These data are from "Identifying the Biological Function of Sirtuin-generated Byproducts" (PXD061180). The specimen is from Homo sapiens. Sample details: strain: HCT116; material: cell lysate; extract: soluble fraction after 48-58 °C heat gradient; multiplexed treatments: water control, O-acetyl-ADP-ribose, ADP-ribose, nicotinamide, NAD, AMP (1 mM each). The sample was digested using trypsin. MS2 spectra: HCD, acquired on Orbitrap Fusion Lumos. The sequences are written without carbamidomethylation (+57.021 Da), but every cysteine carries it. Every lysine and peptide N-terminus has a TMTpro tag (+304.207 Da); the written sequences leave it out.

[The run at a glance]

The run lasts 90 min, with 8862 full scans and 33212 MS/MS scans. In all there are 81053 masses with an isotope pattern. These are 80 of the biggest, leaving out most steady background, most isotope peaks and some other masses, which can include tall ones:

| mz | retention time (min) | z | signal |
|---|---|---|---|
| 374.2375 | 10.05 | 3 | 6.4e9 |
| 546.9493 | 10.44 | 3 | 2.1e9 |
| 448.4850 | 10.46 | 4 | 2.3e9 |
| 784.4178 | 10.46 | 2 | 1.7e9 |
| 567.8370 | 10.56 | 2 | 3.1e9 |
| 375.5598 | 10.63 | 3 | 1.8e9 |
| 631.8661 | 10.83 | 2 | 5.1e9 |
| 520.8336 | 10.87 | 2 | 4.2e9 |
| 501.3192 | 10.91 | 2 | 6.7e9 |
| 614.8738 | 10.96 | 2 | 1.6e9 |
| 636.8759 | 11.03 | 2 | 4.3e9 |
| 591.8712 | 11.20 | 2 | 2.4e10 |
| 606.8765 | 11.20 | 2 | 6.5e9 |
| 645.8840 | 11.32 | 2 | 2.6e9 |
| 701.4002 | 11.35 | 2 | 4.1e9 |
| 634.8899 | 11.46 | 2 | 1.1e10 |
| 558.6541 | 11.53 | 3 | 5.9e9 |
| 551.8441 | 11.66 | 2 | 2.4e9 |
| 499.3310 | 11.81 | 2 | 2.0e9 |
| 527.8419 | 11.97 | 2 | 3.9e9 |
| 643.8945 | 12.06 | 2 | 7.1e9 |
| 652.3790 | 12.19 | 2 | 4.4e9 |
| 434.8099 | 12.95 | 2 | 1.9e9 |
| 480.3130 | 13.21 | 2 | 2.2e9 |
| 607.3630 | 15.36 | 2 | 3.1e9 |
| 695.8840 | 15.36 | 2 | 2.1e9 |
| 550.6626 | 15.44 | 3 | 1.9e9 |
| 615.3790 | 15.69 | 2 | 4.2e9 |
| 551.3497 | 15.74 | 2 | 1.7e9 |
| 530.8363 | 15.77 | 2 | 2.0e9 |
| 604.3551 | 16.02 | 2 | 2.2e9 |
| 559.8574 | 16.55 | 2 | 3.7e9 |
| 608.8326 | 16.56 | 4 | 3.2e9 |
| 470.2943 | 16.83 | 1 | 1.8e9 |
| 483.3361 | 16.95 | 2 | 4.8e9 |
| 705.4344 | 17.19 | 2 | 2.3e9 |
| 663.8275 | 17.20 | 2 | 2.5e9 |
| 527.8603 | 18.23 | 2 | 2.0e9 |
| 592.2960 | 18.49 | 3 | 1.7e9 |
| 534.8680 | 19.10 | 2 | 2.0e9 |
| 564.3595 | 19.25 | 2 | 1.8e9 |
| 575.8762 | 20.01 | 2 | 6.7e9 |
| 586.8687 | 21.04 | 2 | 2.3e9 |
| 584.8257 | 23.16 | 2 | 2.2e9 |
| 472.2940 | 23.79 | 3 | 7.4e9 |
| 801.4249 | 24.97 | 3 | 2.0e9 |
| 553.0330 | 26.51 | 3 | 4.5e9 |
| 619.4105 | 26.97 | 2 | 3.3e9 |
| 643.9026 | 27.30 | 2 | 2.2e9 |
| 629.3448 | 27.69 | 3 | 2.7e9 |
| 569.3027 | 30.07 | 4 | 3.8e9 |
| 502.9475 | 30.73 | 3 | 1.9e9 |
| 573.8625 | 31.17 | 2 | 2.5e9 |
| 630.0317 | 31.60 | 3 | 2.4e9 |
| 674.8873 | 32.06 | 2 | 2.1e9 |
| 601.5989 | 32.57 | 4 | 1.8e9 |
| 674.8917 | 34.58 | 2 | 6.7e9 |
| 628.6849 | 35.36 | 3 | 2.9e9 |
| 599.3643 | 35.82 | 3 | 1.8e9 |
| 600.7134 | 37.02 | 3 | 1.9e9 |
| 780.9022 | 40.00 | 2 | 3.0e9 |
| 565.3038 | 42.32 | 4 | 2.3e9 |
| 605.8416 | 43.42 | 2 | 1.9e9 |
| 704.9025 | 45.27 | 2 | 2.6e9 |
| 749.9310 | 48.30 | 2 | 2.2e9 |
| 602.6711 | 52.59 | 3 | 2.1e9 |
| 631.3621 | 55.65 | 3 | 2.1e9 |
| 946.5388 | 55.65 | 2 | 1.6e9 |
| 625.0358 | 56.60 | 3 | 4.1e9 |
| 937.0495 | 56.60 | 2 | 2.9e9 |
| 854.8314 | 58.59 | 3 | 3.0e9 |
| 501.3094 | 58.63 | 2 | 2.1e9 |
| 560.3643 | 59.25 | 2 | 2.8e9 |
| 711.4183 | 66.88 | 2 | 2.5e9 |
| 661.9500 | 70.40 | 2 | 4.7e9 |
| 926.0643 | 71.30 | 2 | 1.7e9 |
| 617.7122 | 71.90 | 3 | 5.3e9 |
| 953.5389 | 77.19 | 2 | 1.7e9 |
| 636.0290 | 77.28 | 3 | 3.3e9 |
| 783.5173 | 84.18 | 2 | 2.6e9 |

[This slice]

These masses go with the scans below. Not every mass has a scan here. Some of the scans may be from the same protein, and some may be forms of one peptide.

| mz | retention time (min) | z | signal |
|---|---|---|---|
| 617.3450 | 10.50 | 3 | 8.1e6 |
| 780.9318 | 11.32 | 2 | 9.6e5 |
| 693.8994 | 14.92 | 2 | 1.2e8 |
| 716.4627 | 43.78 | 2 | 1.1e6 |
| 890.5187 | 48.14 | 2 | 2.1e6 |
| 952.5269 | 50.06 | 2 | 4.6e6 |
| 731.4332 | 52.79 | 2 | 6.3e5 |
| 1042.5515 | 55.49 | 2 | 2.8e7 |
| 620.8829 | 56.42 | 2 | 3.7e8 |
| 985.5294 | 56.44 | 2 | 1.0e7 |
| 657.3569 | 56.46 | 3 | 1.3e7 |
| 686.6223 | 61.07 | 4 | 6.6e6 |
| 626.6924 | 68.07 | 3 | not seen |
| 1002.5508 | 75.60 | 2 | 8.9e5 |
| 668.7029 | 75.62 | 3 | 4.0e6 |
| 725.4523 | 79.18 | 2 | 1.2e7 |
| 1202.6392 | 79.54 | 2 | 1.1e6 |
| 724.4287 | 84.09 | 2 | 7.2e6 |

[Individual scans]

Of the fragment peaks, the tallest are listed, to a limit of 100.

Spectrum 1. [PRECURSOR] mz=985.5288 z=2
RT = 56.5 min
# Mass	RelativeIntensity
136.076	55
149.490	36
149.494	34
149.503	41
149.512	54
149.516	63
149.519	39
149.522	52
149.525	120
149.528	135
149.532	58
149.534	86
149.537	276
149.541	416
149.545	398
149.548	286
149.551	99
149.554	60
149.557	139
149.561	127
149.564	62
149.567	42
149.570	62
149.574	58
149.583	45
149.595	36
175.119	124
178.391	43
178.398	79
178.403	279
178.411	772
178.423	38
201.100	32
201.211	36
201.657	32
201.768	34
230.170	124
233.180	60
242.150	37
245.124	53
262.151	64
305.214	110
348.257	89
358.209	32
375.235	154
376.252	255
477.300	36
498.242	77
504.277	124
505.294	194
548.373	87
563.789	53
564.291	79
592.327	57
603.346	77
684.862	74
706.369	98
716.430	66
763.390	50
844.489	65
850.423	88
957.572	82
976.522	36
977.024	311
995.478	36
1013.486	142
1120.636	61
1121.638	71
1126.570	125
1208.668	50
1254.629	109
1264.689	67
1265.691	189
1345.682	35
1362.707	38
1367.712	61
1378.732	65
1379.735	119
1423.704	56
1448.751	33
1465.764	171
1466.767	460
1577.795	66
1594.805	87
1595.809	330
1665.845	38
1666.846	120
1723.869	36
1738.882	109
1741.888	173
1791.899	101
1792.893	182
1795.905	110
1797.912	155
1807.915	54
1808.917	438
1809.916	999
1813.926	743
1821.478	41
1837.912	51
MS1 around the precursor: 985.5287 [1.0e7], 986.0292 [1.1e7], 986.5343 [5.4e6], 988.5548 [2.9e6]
Ranking: {"AESNGSYLQLVEISR": "high, 99%"}
From: Alpha-2-HS-glycoprotein (AHSG, P12763, Bos taurus), a common contaminant
Peaks accounted for:
- b12, 1595.809
- precursor-NH3²⁺, 977.024
- b1, 376.252
- b2, 505.294
- y13, 1465.764
- y3, 375.235
- b7, 1013.486
- b8, 1126.570
- y1, 175.119
- y4, 504.277
- tag ion, 305.214
- b9, 1254.629
- b4, 706.369
- a1, 348.257
- b6, 850.423
- y14, 1594.805
- y8, 957.572
- y5, 603.346
- y9+i, 1121.638
- y11, 1264.689
- y6, 716.430
- y12, 1378.732
- y7, 844.489
- y2, 262.151
- y9, 1120.636
- b10, 1367.712
- b3, 592.327
- Imm-Y, 136.076
- y2-NH3, 245.124
- b5, 763.390
- a2, 477.300
- precursor-H2O²⁺, 976.522
- b7-H2O, 995.478
- y3-NH3, 358.209

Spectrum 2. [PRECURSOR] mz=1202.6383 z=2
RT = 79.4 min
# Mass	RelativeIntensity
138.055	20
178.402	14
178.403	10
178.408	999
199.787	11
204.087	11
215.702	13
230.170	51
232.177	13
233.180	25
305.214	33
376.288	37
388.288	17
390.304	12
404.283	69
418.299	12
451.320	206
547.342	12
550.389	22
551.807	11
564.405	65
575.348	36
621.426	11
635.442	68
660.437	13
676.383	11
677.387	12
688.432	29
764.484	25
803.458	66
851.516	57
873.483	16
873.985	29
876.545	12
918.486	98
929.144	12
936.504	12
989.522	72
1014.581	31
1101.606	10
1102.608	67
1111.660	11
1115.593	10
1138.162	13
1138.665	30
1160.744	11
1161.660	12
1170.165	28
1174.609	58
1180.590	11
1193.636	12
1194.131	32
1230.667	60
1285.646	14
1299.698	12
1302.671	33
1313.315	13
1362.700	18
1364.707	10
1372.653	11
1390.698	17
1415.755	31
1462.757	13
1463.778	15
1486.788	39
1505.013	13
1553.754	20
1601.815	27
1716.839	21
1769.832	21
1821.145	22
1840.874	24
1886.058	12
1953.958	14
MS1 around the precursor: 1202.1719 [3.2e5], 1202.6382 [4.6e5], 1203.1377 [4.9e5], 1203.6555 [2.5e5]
Ranking: unassigned

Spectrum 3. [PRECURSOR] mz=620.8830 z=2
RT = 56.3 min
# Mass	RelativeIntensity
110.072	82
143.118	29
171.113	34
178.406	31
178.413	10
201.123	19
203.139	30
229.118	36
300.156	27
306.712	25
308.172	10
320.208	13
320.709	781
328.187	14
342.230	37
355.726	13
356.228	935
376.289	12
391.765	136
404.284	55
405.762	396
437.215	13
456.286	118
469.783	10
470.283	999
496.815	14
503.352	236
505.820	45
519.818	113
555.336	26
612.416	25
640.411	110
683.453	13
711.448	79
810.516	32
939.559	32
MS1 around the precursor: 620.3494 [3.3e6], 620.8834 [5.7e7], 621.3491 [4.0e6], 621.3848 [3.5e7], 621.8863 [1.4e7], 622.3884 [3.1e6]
Ranking: {"VVHAVEVAL": "high, 99%"}
From: Alpha-2-HS-glycoprotein (AHSG, P12763, Bos taurus), a common contaminant
Peaks accounted for:
- b6²⁺, 470.283
- b4²⁺, 356.228
- b5²⁺, 405.762
- b2, 503.352
- b7²⁺, 519.818
- b3, 640.411
- Imm-H, 110.072
- b4, 711.448
- b1, 404.284
- VE internal, 229.118
- AV internal, 171.113
- b6, 939.559
- b5, 810.516
- y2, 203.139
- AV-CO internal, 143.118
- AVE internal, 300.156
- b8²⁺, 555.336
- a3, 612.416
- VE-CO internal, 201.123
- VEV internal, 328.187
- HAVE internal, 437.215
- a4, 683.453
- a1, 376.289
- VHA internal, 308.172

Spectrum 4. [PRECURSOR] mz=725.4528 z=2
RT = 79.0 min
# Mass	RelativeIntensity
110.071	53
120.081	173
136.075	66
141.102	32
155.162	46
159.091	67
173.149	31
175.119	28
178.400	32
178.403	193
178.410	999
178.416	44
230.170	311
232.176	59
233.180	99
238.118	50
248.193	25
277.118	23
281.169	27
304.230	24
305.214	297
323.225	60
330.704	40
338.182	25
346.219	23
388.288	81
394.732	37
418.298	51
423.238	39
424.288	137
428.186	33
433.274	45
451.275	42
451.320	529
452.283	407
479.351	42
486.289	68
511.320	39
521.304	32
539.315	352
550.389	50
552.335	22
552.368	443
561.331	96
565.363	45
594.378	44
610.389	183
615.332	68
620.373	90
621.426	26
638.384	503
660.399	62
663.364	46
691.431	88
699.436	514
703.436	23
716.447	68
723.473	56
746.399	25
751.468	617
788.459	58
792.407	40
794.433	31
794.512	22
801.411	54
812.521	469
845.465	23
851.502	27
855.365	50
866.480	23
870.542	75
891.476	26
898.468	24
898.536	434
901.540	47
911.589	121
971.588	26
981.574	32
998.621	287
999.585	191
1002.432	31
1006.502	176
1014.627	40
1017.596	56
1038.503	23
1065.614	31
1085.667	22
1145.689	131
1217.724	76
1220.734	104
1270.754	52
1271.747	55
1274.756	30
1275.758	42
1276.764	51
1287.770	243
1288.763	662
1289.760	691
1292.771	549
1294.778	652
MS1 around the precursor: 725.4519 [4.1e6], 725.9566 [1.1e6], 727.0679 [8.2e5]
Ranking: {"FSVLFTK": "high, 99%"}
From: Alpha-2-HS-glycoprotein (AHSG, P12763, Bos taurus), a common contaminant
Peaks accounted for:
- b4, 751.468
- y1, 451.320
- y3, 699.436
- b3, 638.384
- y4, 812.521
- y2, 552.368
- b5, 898.536
- b1, 452.283
- b2, 539.315
- tag ion, 305.214
- y6, 998.621
- b6, 999.585
- a3, 610.389
- Imm-F, 120.081
- a1, 424.288
- y5, 911.589
- b3-H2O, 620.373
- a5, 870.542
- precursor-H2O²⁺, 716.447
- a4, 723.473
- a2, 511.320
- b6-H2O, 981.574
- b2-H2O, 521.304
- a6, 971.588
- y4-H2O, 794.512

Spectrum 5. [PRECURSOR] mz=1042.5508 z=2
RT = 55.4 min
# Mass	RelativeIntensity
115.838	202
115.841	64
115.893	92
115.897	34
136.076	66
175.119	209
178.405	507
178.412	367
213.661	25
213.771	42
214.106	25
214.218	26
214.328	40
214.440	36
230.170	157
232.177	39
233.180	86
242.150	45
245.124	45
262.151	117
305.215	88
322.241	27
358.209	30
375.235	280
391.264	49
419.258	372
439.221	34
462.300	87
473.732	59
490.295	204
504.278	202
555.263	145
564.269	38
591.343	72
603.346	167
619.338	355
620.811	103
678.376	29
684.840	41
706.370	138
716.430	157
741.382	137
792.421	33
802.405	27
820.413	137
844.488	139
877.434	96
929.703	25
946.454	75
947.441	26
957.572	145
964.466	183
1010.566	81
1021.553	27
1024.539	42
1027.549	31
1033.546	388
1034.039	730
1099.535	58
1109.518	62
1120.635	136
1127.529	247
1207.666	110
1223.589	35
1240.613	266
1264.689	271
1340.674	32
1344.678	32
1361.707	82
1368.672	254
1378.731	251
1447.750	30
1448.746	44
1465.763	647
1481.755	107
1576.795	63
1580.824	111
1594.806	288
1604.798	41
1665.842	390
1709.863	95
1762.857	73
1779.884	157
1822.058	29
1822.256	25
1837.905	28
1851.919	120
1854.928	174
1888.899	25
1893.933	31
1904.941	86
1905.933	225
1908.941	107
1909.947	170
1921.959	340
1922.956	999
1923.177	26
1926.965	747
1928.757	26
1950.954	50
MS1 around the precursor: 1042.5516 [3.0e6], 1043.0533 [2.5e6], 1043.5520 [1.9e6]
Against scan 1, this peptide measures about 114.04 Da heavier. Shared peaks include scan 1's y6, y7, y8, y9, y11, y12, y13 and y14. Moved by the same mass: scan 1's b1 to 490.295 (b2 here), b2 to 619.338 (b3 here), b3 to 706.370 (b4 here), b4 to 820.413 (b5 here), b5 to 877.434 (b6 here).
Ranking: {"NAESNGSYLQLVEISR": "high, 99%"}
From: Alpha-2-HS-glycoprotein (AHSG, P12763, Bos taurus), a common contaminant
Peaks accounted for:
- precursor-NH3²⁺, 1034.039
- y13, 1465.763
- y15, 1665.842
- precursor-H2O²⁺, 1033.546
- b1, 419.258
- b3, 619.338
- y14, 1594.806
- y3, 375.235
- y11, 1264.689
- b9, 1240.613
- b10, 1368.672
- y12, 1378.731
- b8, 1127.529
- y1, 175.119
- b2, 490.295
- y4, 504.278
- b7, 964.466
- y5, 603.346
- y6, 716.430
- y8, 957.572
- y7, 844.488
- b4, 706.370
- b5, 820.413
- y9, 1120.635
- y2, 262.151
- b12, 1580.824
- y10, 1207.666
- b11, 1481.755
- b6, 877.434
- b13, 1709.863
- tag ion, 305.215
- a2, 462.300
- y12-NH3, 1361.707
- b7-H2O, 946.454
- a3, 591.343
- Imm-Y, 136.076
- y14-H2O, 1576.795
- b8-H2O, 1109.518
- a8, 1099.535
- a1, 391.264
- LQ internal, 242.150
- y2-NH3, 245.124
- y13-NH3, 1448.746
- b9-NH3, 1223.589
- a5, 792.421
- a10, 1340.674
- y13-H2O, 1447.750
- y3-NH3, 358.209
- a4, 678.376
- b5-H2O, 802.405
- b7-NH3, 947.441

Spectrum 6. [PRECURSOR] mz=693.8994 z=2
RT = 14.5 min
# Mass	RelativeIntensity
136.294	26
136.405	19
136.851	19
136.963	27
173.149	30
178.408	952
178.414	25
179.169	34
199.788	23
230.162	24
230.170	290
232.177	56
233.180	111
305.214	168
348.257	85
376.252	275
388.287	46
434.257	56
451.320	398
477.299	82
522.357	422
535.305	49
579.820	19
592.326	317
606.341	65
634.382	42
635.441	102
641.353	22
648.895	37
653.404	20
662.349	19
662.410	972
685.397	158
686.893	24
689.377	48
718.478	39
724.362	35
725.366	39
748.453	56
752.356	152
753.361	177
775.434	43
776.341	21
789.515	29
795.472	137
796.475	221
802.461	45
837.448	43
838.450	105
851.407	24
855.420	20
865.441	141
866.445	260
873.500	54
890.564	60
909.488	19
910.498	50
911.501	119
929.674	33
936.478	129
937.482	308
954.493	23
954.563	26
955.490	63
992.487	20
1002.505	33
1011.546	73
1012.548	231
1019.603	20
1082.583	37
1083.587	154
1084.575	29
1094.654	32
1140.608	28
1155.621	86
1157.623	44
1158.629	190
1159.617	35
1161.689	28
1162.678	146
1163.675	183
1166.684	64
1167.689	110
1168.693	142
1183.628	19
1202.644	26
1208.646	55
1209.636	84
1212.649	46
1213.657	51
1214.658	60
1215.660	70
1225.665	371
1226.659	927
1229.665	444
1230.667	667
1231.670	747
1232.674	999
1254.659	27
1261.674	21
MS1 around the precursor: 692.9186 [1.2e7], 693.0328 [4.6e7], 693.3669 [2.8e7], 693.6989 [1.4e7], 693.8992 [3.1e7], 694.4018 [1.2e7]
Ranking: {"ATDCIAK": "high, 99%"}
From: Alpha-2-HS-glycoprotein (AHSG, P12763, Bos taurus), a common contaminant
Peaks accounted for:
- y2, 522.357
- y1, 451.320
- b3, 592.326
- b1, 376.252
- tag ion, 305.214
- b4, 752.356
- b5, 865.441
- y4, 795.472
- b6, 936.478
- y3, 635.441
- a1, 348.257
- b2, 477.299
- y6, 1011.546
- y5, 910.498
- a5, 837.448
- a4, 724.362

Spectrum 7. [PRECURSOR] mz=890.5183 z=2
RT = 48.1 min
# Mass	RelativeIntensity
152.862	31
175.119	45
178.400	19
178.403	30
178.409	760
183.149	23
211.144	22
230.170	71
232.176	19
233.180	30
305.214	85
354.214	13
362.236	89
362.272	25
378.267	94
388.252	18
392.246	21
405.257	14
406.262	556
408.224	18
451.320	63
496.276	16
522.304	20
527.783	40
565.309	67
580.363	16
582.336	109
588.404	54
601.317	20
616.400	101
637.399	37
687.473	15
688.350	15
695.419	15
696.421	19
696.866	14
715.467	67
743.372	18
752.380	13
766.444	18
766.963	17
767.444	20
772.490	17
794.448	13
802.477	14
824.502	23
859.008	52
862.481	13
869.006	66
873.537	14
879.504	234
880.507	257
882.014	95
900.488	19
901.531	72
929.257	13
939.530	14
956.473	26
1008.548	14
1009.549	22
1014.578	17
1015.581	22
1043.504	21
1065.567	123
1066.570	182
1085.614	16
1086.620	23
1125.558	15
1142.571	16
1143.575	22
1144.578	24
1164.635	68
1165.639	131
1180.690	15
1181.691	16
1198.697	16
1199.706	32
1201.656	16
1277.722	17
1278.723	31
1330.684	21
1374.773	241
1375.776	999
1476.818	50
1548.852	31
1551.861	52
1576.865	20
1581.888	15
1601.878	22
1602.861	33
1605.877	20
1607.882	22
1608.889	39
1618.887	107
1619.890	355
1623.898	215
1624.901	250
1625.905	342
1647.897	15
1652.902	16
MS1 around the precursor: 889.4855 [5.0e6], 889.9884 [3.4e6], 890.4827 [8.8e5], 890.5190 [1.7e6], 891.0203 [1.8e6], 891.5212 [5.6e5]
Ranking: {"TPIVGQ[Deamidated]PSIPGGPVR": "high, 99%"}
From: Alpha-2-HS-glycoprotein (AHSG, P12763, Bos taurus), a common contaminant
Peaks accounted for:
- b1, 406.262
- y9+i, 880.507
- y14, 1374.773
- y9, 879.504
- y11, 1065.567
- y6, 582.336
- b3, 616.400
- a1, 378.267
- tag ion, 305.214
- b6, 901.531
- y12, 1164.635
- b4, 715.467
- y6-NH3, 565.309
- a3, 588.404
- y1, 175.119
- b10-NH3, 1278.723
- PGGPV internal, 408.224
- b5, 772.490
- y13, 1277.722
- b9, 1198.697
- PIVGQ[Deamidated] internal, 496.276
- b8, 1085.614
- b9-H2O+i, 1181.691
- a4, 687.473
- b9-H2O, 1180.690
- y7, 695.419
- a6, 873.537
- y10, 1008.548
- y9-NH3, 862.481
- y3-NH3, 354.214

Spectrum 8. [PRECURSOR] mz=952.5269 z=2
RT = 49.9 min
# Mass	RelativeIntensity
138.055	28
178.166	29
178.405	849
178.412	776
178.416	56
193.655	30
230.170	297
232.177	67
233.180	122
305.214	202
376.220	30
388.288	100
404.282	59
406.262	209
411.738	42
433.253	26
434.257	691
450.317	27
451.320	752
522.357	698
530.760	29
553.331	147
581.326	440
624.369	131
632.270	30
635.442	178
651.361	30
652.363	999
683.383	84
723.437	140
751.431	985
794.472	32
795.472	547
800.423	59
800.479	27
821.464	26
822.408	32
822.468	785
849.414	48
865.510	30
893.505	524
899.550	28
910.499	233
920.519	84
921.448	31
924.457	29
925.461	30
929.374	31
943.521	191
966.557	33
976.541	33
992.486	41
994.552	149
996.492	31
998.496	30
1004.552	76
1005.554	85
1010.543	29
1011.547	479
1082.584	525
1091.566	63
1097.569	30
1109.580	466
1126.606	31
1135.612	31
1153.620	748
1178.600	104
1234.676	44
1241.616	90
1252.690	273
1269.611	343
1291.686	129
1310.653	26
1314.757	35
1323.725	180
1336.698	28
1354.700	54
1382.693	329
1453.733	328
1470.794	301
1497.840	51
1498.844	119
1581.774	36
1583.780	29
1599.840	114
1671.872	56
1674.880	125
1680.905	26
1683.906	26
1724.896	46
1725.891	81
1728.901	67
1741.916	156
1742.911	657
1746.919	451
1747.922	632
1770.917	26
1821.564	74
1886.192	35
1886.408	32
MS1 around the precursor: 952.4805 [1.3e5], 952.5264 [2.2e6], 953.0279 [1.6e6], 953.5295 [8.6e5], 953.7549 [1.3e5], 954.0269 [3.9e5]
Relative to scan 6, the neutral mass is about 517.25 Da heavier. The peaks in common include that scan's y1, y2, y3, y4, y5 and y6. Moved by the same mass: scan 6's b1 to 893.505 (b6 here), b2 to 994.552 (b7 here), b3 to 1109.580 (b8 here), b4 to 1269.611 (b9 here), b5 to 1382.693 (b10 here).
Ranking: {"EFAVAATDCIAK": "high, 99%"}
From: Alpha-2-HS-glycoprotein (AHSG, P12763, Bos taurus), a common contaminant
Peaks accounted for:
- b3, 652.363
- b4, 751.431
- b5, 822.468
- y1, 451.320
- y8, 1153.620
- y2, 522.357
- b1, 434.257
- y4, 795.472
- y7, 1082.584
- b6, 893.505
- y6, 1011.547
- b8, 1109.580
- b2, 581.326
- b9, 1269.611
- b10, 1382.693
- b11, 1453.733
- y11, 1470.794
- y9, 1252.690
- y5, 910.499
- a1, 406.262
- tag ion, 305.214
- precursor-H2O²⁺, 943.521
- y10, 1323.725
- y3, 635.442
- b7, 994.552
- a2, 553.331
- a4, 723.437
- a3, 624.369
- a9, 1241.616
- b8-H2O, 1091.566
- a10, 1354.700
- y9-H2O, 1234.676
- b7-H2O, 976.541
- a7, 966.557
- a5, 794.472
- y8-H2O, 1135.612
- a6, 865.510

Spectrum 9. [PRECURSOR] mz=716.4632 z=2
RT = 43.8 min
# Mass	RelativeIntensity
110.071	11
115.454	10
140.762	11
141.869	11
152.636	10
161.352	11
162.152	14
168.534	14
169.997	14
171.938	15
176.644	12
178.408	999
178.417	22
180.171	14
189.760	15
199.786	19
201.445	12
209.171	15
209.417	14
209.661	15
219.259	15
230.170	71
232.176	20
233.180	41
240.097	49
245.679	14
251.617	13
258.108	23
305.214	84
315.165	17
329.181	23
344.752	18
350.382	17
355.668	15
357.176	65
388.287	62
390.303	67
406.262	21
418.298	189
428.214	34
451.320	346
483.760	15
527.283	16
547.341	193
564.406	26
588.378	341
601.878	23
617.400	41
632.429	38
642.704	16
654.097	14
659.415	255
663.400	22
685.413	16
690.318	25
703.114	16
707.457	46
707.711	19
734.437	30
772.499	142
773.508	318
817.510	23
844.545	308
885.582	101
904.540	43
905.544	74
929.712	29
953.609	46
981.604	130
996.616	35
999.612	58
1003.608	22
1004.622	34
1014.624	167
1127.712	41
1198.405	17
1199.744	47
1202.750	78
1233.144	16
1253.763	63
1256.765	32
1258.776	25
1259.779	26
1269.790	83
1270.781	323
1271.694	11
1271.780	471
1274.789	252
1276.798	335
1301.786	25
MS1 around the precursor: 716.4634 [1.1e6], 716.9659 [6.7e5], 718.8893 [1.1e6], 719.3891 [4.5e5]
Ranking: {"IELLAHK": "high, 99%"}
From: Sialate O-acetylesterase (SIAE, Q9HAT2)
Peaks accounted for:
- y1, 451.320
- y2, 588.378
- b4, 773.508
- b5, 844.545
- y3, 659.415
- b2, 547.341
- b1, 418.298
- y6, 1014.624
- y4, 772.499
- b6, 981.604
- y5, 885.582
- tag ion, 305.214
- a1, 390.303
- a6, 953.609
- precursor-H2O²⁺, 707.457
- a3, 632.429
- y6-H2O, 996.616
- Imm-H, 110.071

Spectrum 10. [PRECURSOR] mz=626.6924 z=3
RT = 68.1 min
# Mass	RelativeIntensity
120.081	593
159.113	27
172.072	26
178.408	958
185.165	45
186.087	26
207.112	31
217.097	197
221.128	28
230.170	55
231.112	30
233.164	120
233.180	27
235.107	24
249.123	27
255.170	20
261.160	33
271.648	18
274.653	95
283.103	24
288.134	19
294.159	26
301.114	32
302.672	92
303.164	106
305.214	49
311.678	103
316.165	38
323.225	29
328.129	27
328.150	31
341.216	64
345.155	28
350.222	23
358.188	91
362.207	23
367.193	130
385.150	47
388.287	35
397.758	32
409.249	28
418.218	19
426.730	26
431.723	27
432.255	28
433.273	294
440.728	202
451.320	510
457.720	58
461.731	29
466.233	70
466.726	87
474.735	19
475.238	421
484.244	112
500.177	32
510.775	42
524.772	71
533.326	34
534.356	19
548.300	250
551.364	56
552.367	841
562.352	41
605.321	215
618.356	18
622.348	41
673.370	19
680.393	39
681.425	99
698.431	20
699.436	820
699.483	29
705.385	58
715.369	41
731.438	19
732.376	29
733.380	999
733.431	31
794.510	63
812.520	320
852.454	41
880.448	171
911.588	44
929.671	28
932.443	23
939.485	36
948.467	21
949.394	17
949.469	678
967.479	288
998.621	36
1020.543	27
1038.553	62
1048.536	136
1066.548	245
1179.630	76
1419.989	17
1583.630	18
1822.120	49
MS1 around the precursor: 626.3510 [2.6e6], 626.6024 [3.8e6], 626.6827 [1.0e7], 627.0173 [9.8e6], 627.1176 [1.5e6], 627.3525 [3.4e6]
Against scan 4, this peptide measures about 428.16 Da heavier. The peaks in common include that scan's y1, y2, y3, y4, y5 and y6. Shifted by that mass: that scan's b1 to 880.448 (b5 here), b2 to 967.479 (b6 here), b3 to 1066.548 (b7 here), b4 to 1179.630 (b8 here).
Ranking: {"QDGQFSVLFTK": "high, 99%"}
From: Alpha-2-HS-glycoprotein (AHSG, P12763, Bos taurus), a common contaminant
Peaks accounted for:
- b4, 733.380
- y2, 552.367
- y3, 699.436
- b6-H2O, 949.469
- Imm-F, 120.081
- y1, 451.320
- y4, 812.520
- b1, 433.273
- b6, 967.479
- b2, 548.300
- b7, 1066.548
- b3, 605.321
- FS-H2O internal, 217.097
- b5, 880.448
- b7-H2O, 1048.536
- LF-CO internal, 233.164
- y3-H2O, 681.425
- b8, 1179.630
- y3-H2O²⁺, 341.216
- y4-H2O, 794.510
- a7, 1038.553
- a4, 705.385
- tag ion, 305.214
- y5, 911.588
- b4-H2O, 715.369
- a5, 852.454
- y6, 998.621
- a6, 939.485
- LF internal, 261.160
- y4-H2O²⁺, 397.758
- DGQ internal, 301.114
- FS-CO internal, 207.112
- FT-H2O internal, 231.112
- FT-CO internal, 221.128
- FT internal, 249.123
- GQ internal, 186.087
- FS internal, 235.107
- y3²⁺, 350.222
- LFT internal, 362.207
- y2-H2O, 534.356

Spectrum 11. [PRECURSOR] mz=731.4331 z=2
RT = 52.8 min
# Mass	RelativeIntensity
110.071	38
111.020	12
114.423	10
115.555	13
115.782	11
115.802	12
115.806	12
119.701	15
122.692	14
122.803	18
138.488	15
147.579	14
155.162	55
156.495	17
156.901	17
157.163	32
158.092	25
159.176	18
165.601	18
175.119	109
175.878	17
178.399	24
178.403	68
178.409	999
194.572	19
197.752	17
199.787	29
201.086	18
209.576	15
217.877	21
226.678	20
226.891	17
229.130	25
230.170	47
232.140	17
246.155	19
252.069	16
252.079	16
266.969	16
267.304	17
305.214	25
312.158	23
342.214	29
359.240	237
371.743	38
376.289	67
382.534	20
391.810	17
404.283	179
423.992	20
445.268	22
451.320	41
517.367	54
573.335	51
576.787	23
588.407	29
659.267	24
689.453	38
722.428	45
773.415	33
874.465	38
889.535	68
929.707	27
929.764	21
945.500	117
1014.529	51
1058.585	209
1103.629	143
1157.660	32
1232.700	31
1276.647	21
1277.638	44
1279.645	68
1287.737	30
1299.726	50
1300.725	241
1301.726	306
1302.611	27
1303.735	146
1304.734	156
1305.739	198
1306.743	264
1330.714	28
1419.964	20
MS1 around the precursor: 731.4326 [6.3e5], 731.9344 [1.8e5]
Ranking: {"VLATAEVDLAR": "high, 99%"}
From: EH domain-binding protein 1-like protein 1 (EHBP1L1, Q8N3D4)
Peaks accounted for:
- y3, 359.240
- y10, 1058.585
- b1, 404.283
- b8, 1103.629
- y9, 945.500
- y1, 175.119
- b6, 889.535
- a1, 376.289
- b2, 517.367
- y5, 573.335
- precursor-H2O²⁺, 722.428
- y8, 874.465
- b4, 689.453
- y7, 773.415
- b10, 1287.737
- b3, 588.407
- y3-NH3, 342.214
- y2-NH3, 229.130
- y1-NH3, 158.092
- tag ion, 305.214
- y2, 246.155

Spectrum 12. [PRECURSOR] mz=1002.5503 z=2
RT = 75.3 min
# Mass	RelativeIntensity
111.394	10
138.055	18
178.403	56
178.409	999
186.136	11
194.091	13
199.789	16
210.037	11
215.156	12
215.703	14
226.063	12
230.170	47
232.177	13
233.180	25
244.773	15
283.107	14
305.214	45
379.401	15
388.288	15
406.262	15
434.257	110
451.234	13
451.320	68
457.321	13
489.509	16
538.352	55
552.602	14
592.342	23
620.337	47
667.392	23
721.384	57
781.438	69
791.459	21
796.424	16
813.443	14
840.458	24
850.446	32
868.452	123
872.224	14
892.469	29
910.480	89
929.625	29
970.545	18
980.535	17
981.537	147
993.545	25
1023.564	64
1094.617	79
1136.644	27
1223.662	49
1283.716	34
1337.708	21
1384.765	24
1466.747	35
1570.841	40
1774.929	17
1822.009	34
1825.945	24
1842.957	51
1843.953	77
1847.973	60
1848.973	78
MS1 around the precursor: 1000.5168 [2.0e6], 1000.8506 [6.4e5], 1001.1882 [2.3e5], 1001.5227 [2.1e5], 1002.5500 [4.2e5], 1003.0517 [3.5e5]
Ranking: {"EWTFIIENESK": "high, 99%"}
From: EH domain-binding protein 1-like protein 1 (EHBP1L1, Q8N3D4)
Peaks accounted for:
- b5, 981.537
- b4, 868.452
- b1, 434.257
- y5, 910.480
- b6, 1094.617
- y4, 781.438
- y1, 451.320
- y6, 1023.564
- b3, 721.384
- y2, 538.352
- b7, 1223.662
- b2, 620.337
- tag ion, 305.214
- y10, 1570.841
- b9, 1466.747
- y8, 1283.716
- b4-H2O, 850.446
- y5-H2O, 892.469
- y7, 1136.644
- precursor-H2O²⁺, 993.545
- a4, 840.458
- y9, 1384.765
- y3, 667.392
- a2, 592.342
- b8, 1337.708
- a1, 406.262

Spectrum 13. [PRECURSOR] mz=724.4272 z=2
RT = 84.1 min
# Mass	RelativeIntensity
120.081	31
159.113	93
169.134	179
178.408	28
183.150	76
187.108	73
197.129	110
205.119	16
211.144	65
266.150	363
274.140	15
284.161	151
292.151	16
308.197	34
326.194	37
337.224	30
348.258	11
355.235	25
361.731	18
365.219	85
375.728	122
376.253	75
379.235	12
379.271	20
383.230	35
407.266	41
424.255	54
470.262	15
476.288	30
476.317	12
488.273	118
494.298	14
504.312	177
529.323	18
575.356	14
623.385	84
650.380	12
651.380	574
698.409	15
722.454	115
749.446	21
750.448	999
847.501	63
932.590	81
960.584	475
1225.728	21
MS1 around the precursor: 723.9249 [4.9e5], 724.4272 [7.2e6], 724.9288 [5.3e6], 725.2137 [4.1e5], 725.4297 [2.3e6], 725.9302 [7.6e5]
Ranking: {"AQFVPLPVSVS": "high, 99%"}
From: Alpha-2-HS-glycoprotein (AHSG, P12763, Bos taurus), a common contaminant
Peaks accounted for:
- b4, 750.448
- b3, 651.380
- b6, 960.584
- PVS-H2O internal, 266.150
- VP-CO internal, 169.134
- b2, 504.312
- PVS internal, 284.161
- y5, 488.273
- a4, 722.454
- VP internal, 197.129
- a3, 623.385
- a6, 932.590
- PL-CO internal, 183.150
- b1, 376.253
- y2-H2O, 187.108
- PL internal, 211.144
- b5, 847.501
- VPLP internal, 407.266
- PVSV internal, 383.230
- PLP internal, 308.197
- Imm-F, 120.081
- b9-H2O, 1225.728
- y2, 205.119
- y3, 292.151
- y3-H2O, 274.140
- y5-H2O, 470.262
- y7, 698.409
- PLPVS internal, 494.298
- a2, 476.317
- a1, 348.258

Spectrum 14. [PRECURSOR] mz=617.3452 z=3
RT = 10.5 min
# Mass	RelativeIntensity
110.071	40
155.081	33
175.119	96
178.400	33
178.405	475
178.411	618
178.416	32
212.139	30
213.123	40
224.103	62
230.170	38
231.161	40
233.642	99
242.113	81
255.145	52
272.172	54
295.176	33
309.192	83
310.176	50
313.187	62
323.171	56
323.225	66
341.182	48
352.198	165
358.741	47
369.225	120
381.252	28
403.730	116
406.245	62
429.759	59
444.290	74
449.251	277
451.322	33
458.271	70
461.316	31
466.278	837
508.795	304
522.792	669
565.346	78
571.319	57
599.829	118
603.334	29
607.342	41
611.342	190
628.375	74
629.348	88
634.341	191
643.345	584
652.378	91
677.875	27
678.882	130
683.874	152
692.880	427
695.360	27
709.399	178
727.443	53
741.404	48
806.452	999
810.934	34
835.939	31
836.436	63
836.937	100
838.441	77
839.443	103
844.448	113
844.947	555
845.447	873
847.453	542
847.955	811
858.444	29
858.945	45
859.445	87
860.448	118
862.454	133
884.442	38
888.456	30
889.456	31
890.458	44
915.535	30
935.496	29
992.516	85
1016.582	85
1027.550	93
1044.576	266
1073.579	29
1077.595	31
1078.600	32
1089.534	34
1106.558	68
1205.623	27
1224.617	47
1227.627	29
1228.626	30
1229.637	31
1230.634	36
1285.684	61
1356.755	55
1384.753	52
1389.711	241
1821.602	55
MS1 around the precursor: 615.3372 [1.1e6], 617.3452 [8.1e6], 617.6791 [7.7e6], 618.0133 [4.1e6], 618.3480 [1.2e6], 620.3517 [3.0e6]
Ranking: {"RPSVNGEPGSVPPPR": "high, 99%"}
From: EH domain-binding protein 1-like protein 1 (EHBP1L1, Q8N3D4)
Peaks accounted for:
- y8, 806.452
- y4, 466.278
- b7²⁺, 522.792
- b10²⁺, 643.345
- b11²⁺, 692.880
- y4-NH3, 449.251
- b7, 1044.576
- y14, 1389.711
- b10-H2O²⁺, 634.341
- precursor-H2O³⁺, 611.342
- y7, 709.399
- y3-NH3, 352.198
- b11-H2O²⁺, 683.874
- y3, 369.225
- b9²⁺, 599.829
- y8²⁺, 403.730
- y4²⁺, 233.642
- y1, 175.119
- b7-NH3, 1027.550
- y6, 652.378
- a7, 1016.582
- y10, 992.516
- PGS internal, 242.113
- y5, 565.346
- b3-NH3, 628.375
- b6²⁺, 458.271
- y11, 1106.558
- PGS-H2O internal, 224.103
- b10, 1285.684
- b5²⁺, 429.759
- b8²⁺, 571.319
- a11, 1356.755
- y2, 272.172
- b4-NH3, 727.443
- b11, 1384.753
- y2-NH3, 255.145
- b12²⁺, 741.404
- PGSV internal, 341.182
- b1²⁺, 231.161
- y11-NH3, 1089.534
- PG internal, 155.081
- b1, 461.316
- b6, 915.535
- y9, 935.496
- y12, 1205.623
- y14²⁺, 695.360

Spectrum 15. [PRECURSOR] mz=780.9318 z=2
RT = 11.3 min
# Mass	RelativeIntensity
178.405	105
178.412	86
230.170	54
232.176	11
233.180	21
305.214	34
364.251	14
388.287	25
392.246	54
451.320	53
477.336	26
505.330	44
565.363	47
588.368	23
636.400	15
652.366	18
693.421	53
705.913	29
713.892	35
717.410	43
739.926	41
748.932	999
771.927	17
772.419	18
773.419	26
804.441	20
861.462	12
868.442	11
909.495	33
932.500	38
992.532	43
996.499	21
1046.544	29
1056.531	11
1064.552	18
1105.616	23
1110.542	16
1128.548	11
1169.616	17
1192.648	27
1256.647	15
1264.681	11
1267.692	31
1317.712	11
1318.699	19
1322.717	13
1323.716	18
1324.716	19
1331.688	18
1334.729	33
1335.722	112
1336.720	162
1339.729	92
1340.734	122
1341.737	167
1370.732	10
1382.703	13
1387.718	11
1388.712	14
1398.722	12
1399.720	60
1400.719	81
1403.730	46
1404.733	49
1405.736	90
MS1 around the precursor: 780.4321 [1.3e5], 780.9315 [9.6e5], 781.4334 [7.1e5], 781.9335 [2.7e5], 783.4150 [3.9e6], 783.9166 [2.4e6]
Ranking: {"SLM[Oxidation]ESGANK": "fairly high, 90%"}
From: EH domain-binding protein 1-like protein 1 (EHBP1L1, Q8N3D4)
Peaks accounted for:
- precursor-CH4SO²⁺, 748.932
- b1, 392.246
- y4, 693.421
- y1, 451.320
- y2, 565.363
- b2, 505.330
- b4-CH4SO, 717.410
- y7-CH4SO, 992.532
- b7-CH4SO, 932.500
- tag ion, 305.214
- y6, 909.495
- b8-CH4SO, 1046.544
- a2, 477.336
- y8-CH4SO, 1105.616
- b3-CH4SO, 588.368
- b7, 996.499
- b5-CH4SO, 804.441
- b3, 652.366
- precursor-NH3²⁺, 772.419
- y8, 1169.616
- precursor-H2O²⁺, 771.927
- b8, 1110.542
- y3, 636.400
- a1, 364.251
- b6-CH4SO, 861.462
- y7, 1056.531
- b5, 868.442

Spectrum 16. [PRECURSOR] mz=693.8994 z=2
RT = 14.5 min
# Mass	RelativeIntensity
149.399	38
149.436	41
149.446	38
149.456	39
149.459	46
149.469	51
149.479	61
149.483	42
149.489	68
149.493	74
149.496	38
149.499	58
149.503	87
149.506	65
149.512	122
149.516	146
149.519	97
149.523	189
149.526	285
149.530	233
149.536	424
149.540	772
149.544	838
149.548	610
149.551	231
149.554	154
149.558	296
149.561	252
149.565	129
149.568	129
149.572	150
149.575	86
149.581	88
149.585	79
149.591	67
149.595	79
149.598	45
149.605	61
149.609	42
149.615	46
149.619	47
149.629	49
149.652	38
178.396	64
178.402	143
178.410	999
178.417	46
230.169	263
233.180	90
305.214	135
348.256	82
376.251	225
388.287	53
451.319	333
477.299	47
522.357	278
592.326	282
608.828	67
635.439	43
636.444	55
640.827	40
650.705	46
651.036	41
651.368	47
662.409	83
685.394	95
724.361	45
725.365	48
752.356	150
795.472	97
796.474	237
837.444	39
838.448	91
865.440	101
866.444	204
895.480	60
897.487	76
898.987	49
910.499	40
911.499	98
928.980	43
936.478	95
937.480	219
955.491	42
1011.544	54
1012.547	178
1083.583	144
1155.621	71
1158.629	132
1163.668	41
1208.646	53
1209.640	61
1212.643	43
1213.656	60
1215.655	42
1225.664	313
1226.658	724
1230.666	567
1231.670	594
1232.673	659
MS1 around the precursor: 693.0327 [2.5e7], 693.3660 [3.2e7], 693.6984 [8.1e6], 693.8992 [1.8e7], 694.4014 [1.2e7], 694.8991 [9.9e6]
The same precursor as scan 6 and at about the same time. The peaks in common include that scan's b5, b6, y1, y2, y3, y4, y5 and y6.
Ranking: {"ATDCIAK": "medium, 80%"}
From: Alpha-2-HS-glycoprotein (AHSG, P12763, Bos taurus), a common contaminant, if the peptide is right
Peaks accounted for:
- y1, 451.319
- b3, 592.326
- y2, 522.357
- b1, 376.251
- b4, 752.356
- tag ion, 305.214
- b5, 865.440
- y4, 795.472
- b6, 936.478
- a1, 348.256
- y6, 1011.544
- b2, 477.299
- a4, 724.361
- y3, 635.439
- y5, 910.499
- a5, 837.444

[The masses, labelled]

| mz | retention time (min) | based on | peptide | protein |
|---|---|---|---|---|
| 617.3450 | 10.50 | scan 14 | RPSVNGEPGSVPPPR | EHBP1L1 |
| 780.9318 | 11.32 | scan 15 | SLM[Oxidation]ESGANK | EHBP1L1 |
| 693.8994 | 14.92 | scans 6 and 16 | ATDCIAK | AHSG of Bos taurus, a contaminant |
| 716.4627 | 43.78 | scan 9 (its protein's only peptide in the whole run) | IELLAHK | SIAE (rests on one peptide) |
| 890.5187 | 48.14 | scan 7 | TPIVGQ[Deamidated]PSIPGGPVR | AHSG of Bos taurus, a contaminant |
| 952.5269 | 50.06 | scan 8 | EFAVAATDCIAK | AHSG of Bos taurus, a contaminant |
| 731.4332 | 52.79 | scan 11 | VLATAEVDLAR | EHBP1L1 |
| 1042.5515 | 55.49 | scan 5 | NAESNGSYLQLVEISR | AHSG of Bos taurus, a contaminant |
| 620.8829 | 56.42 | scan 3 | VVHAVEVAL | AHSG of Bos taurus, a contaminant |
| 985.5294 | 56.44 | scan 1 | AESNGSYLQLVEISR | AHSG of Bos taurus, a contaminant |
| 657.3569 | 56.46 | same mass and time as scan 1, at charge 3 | AESNGSYLQLVEISR | AHSG of Bos taurus, a contaminant |
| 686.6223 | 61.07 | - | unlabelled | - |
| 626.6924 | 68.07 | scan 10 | QDGQFSVLFTK | AHSG of Bos taurus, a contaminant |
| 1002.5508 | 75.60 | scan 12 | EWTFIIENESK | EHBP1L1 |
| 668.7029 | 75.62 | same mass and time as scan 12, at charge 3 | EWTFIIENESK | EHBP1L1 |
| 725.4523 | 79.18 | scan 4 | FSVLFTK | AHSG of Bos taurus, a contaminant |
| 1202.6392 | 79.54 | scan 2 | unlabelled | - |
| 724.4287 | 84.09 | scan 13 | AQFVPLPVSVS | AHSG of Bos taurus, a contaminant |

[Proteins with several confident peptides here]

- Scans 1, 3, 4, 5, 6, 7, 8, 10 and 13: 9 peptides of Alpha-2-HS-glycoprotein (AHSG, P12763, Bos taurus), a common contaminant. These scans cover residues 121-131, 160-168, 172-198, 200-211 and 334-348 of its 359 residues. Scan 16 may belong here too.
- Scans 11, 12, 14 and 15: 4 peptides of EH domain-binding protein 1-like protein 1 (EHBP1L1, Q8N3D4). These scans cover residues 97-107, 112-122, 1255-1269 and 1390-1398 of its 1523 residues.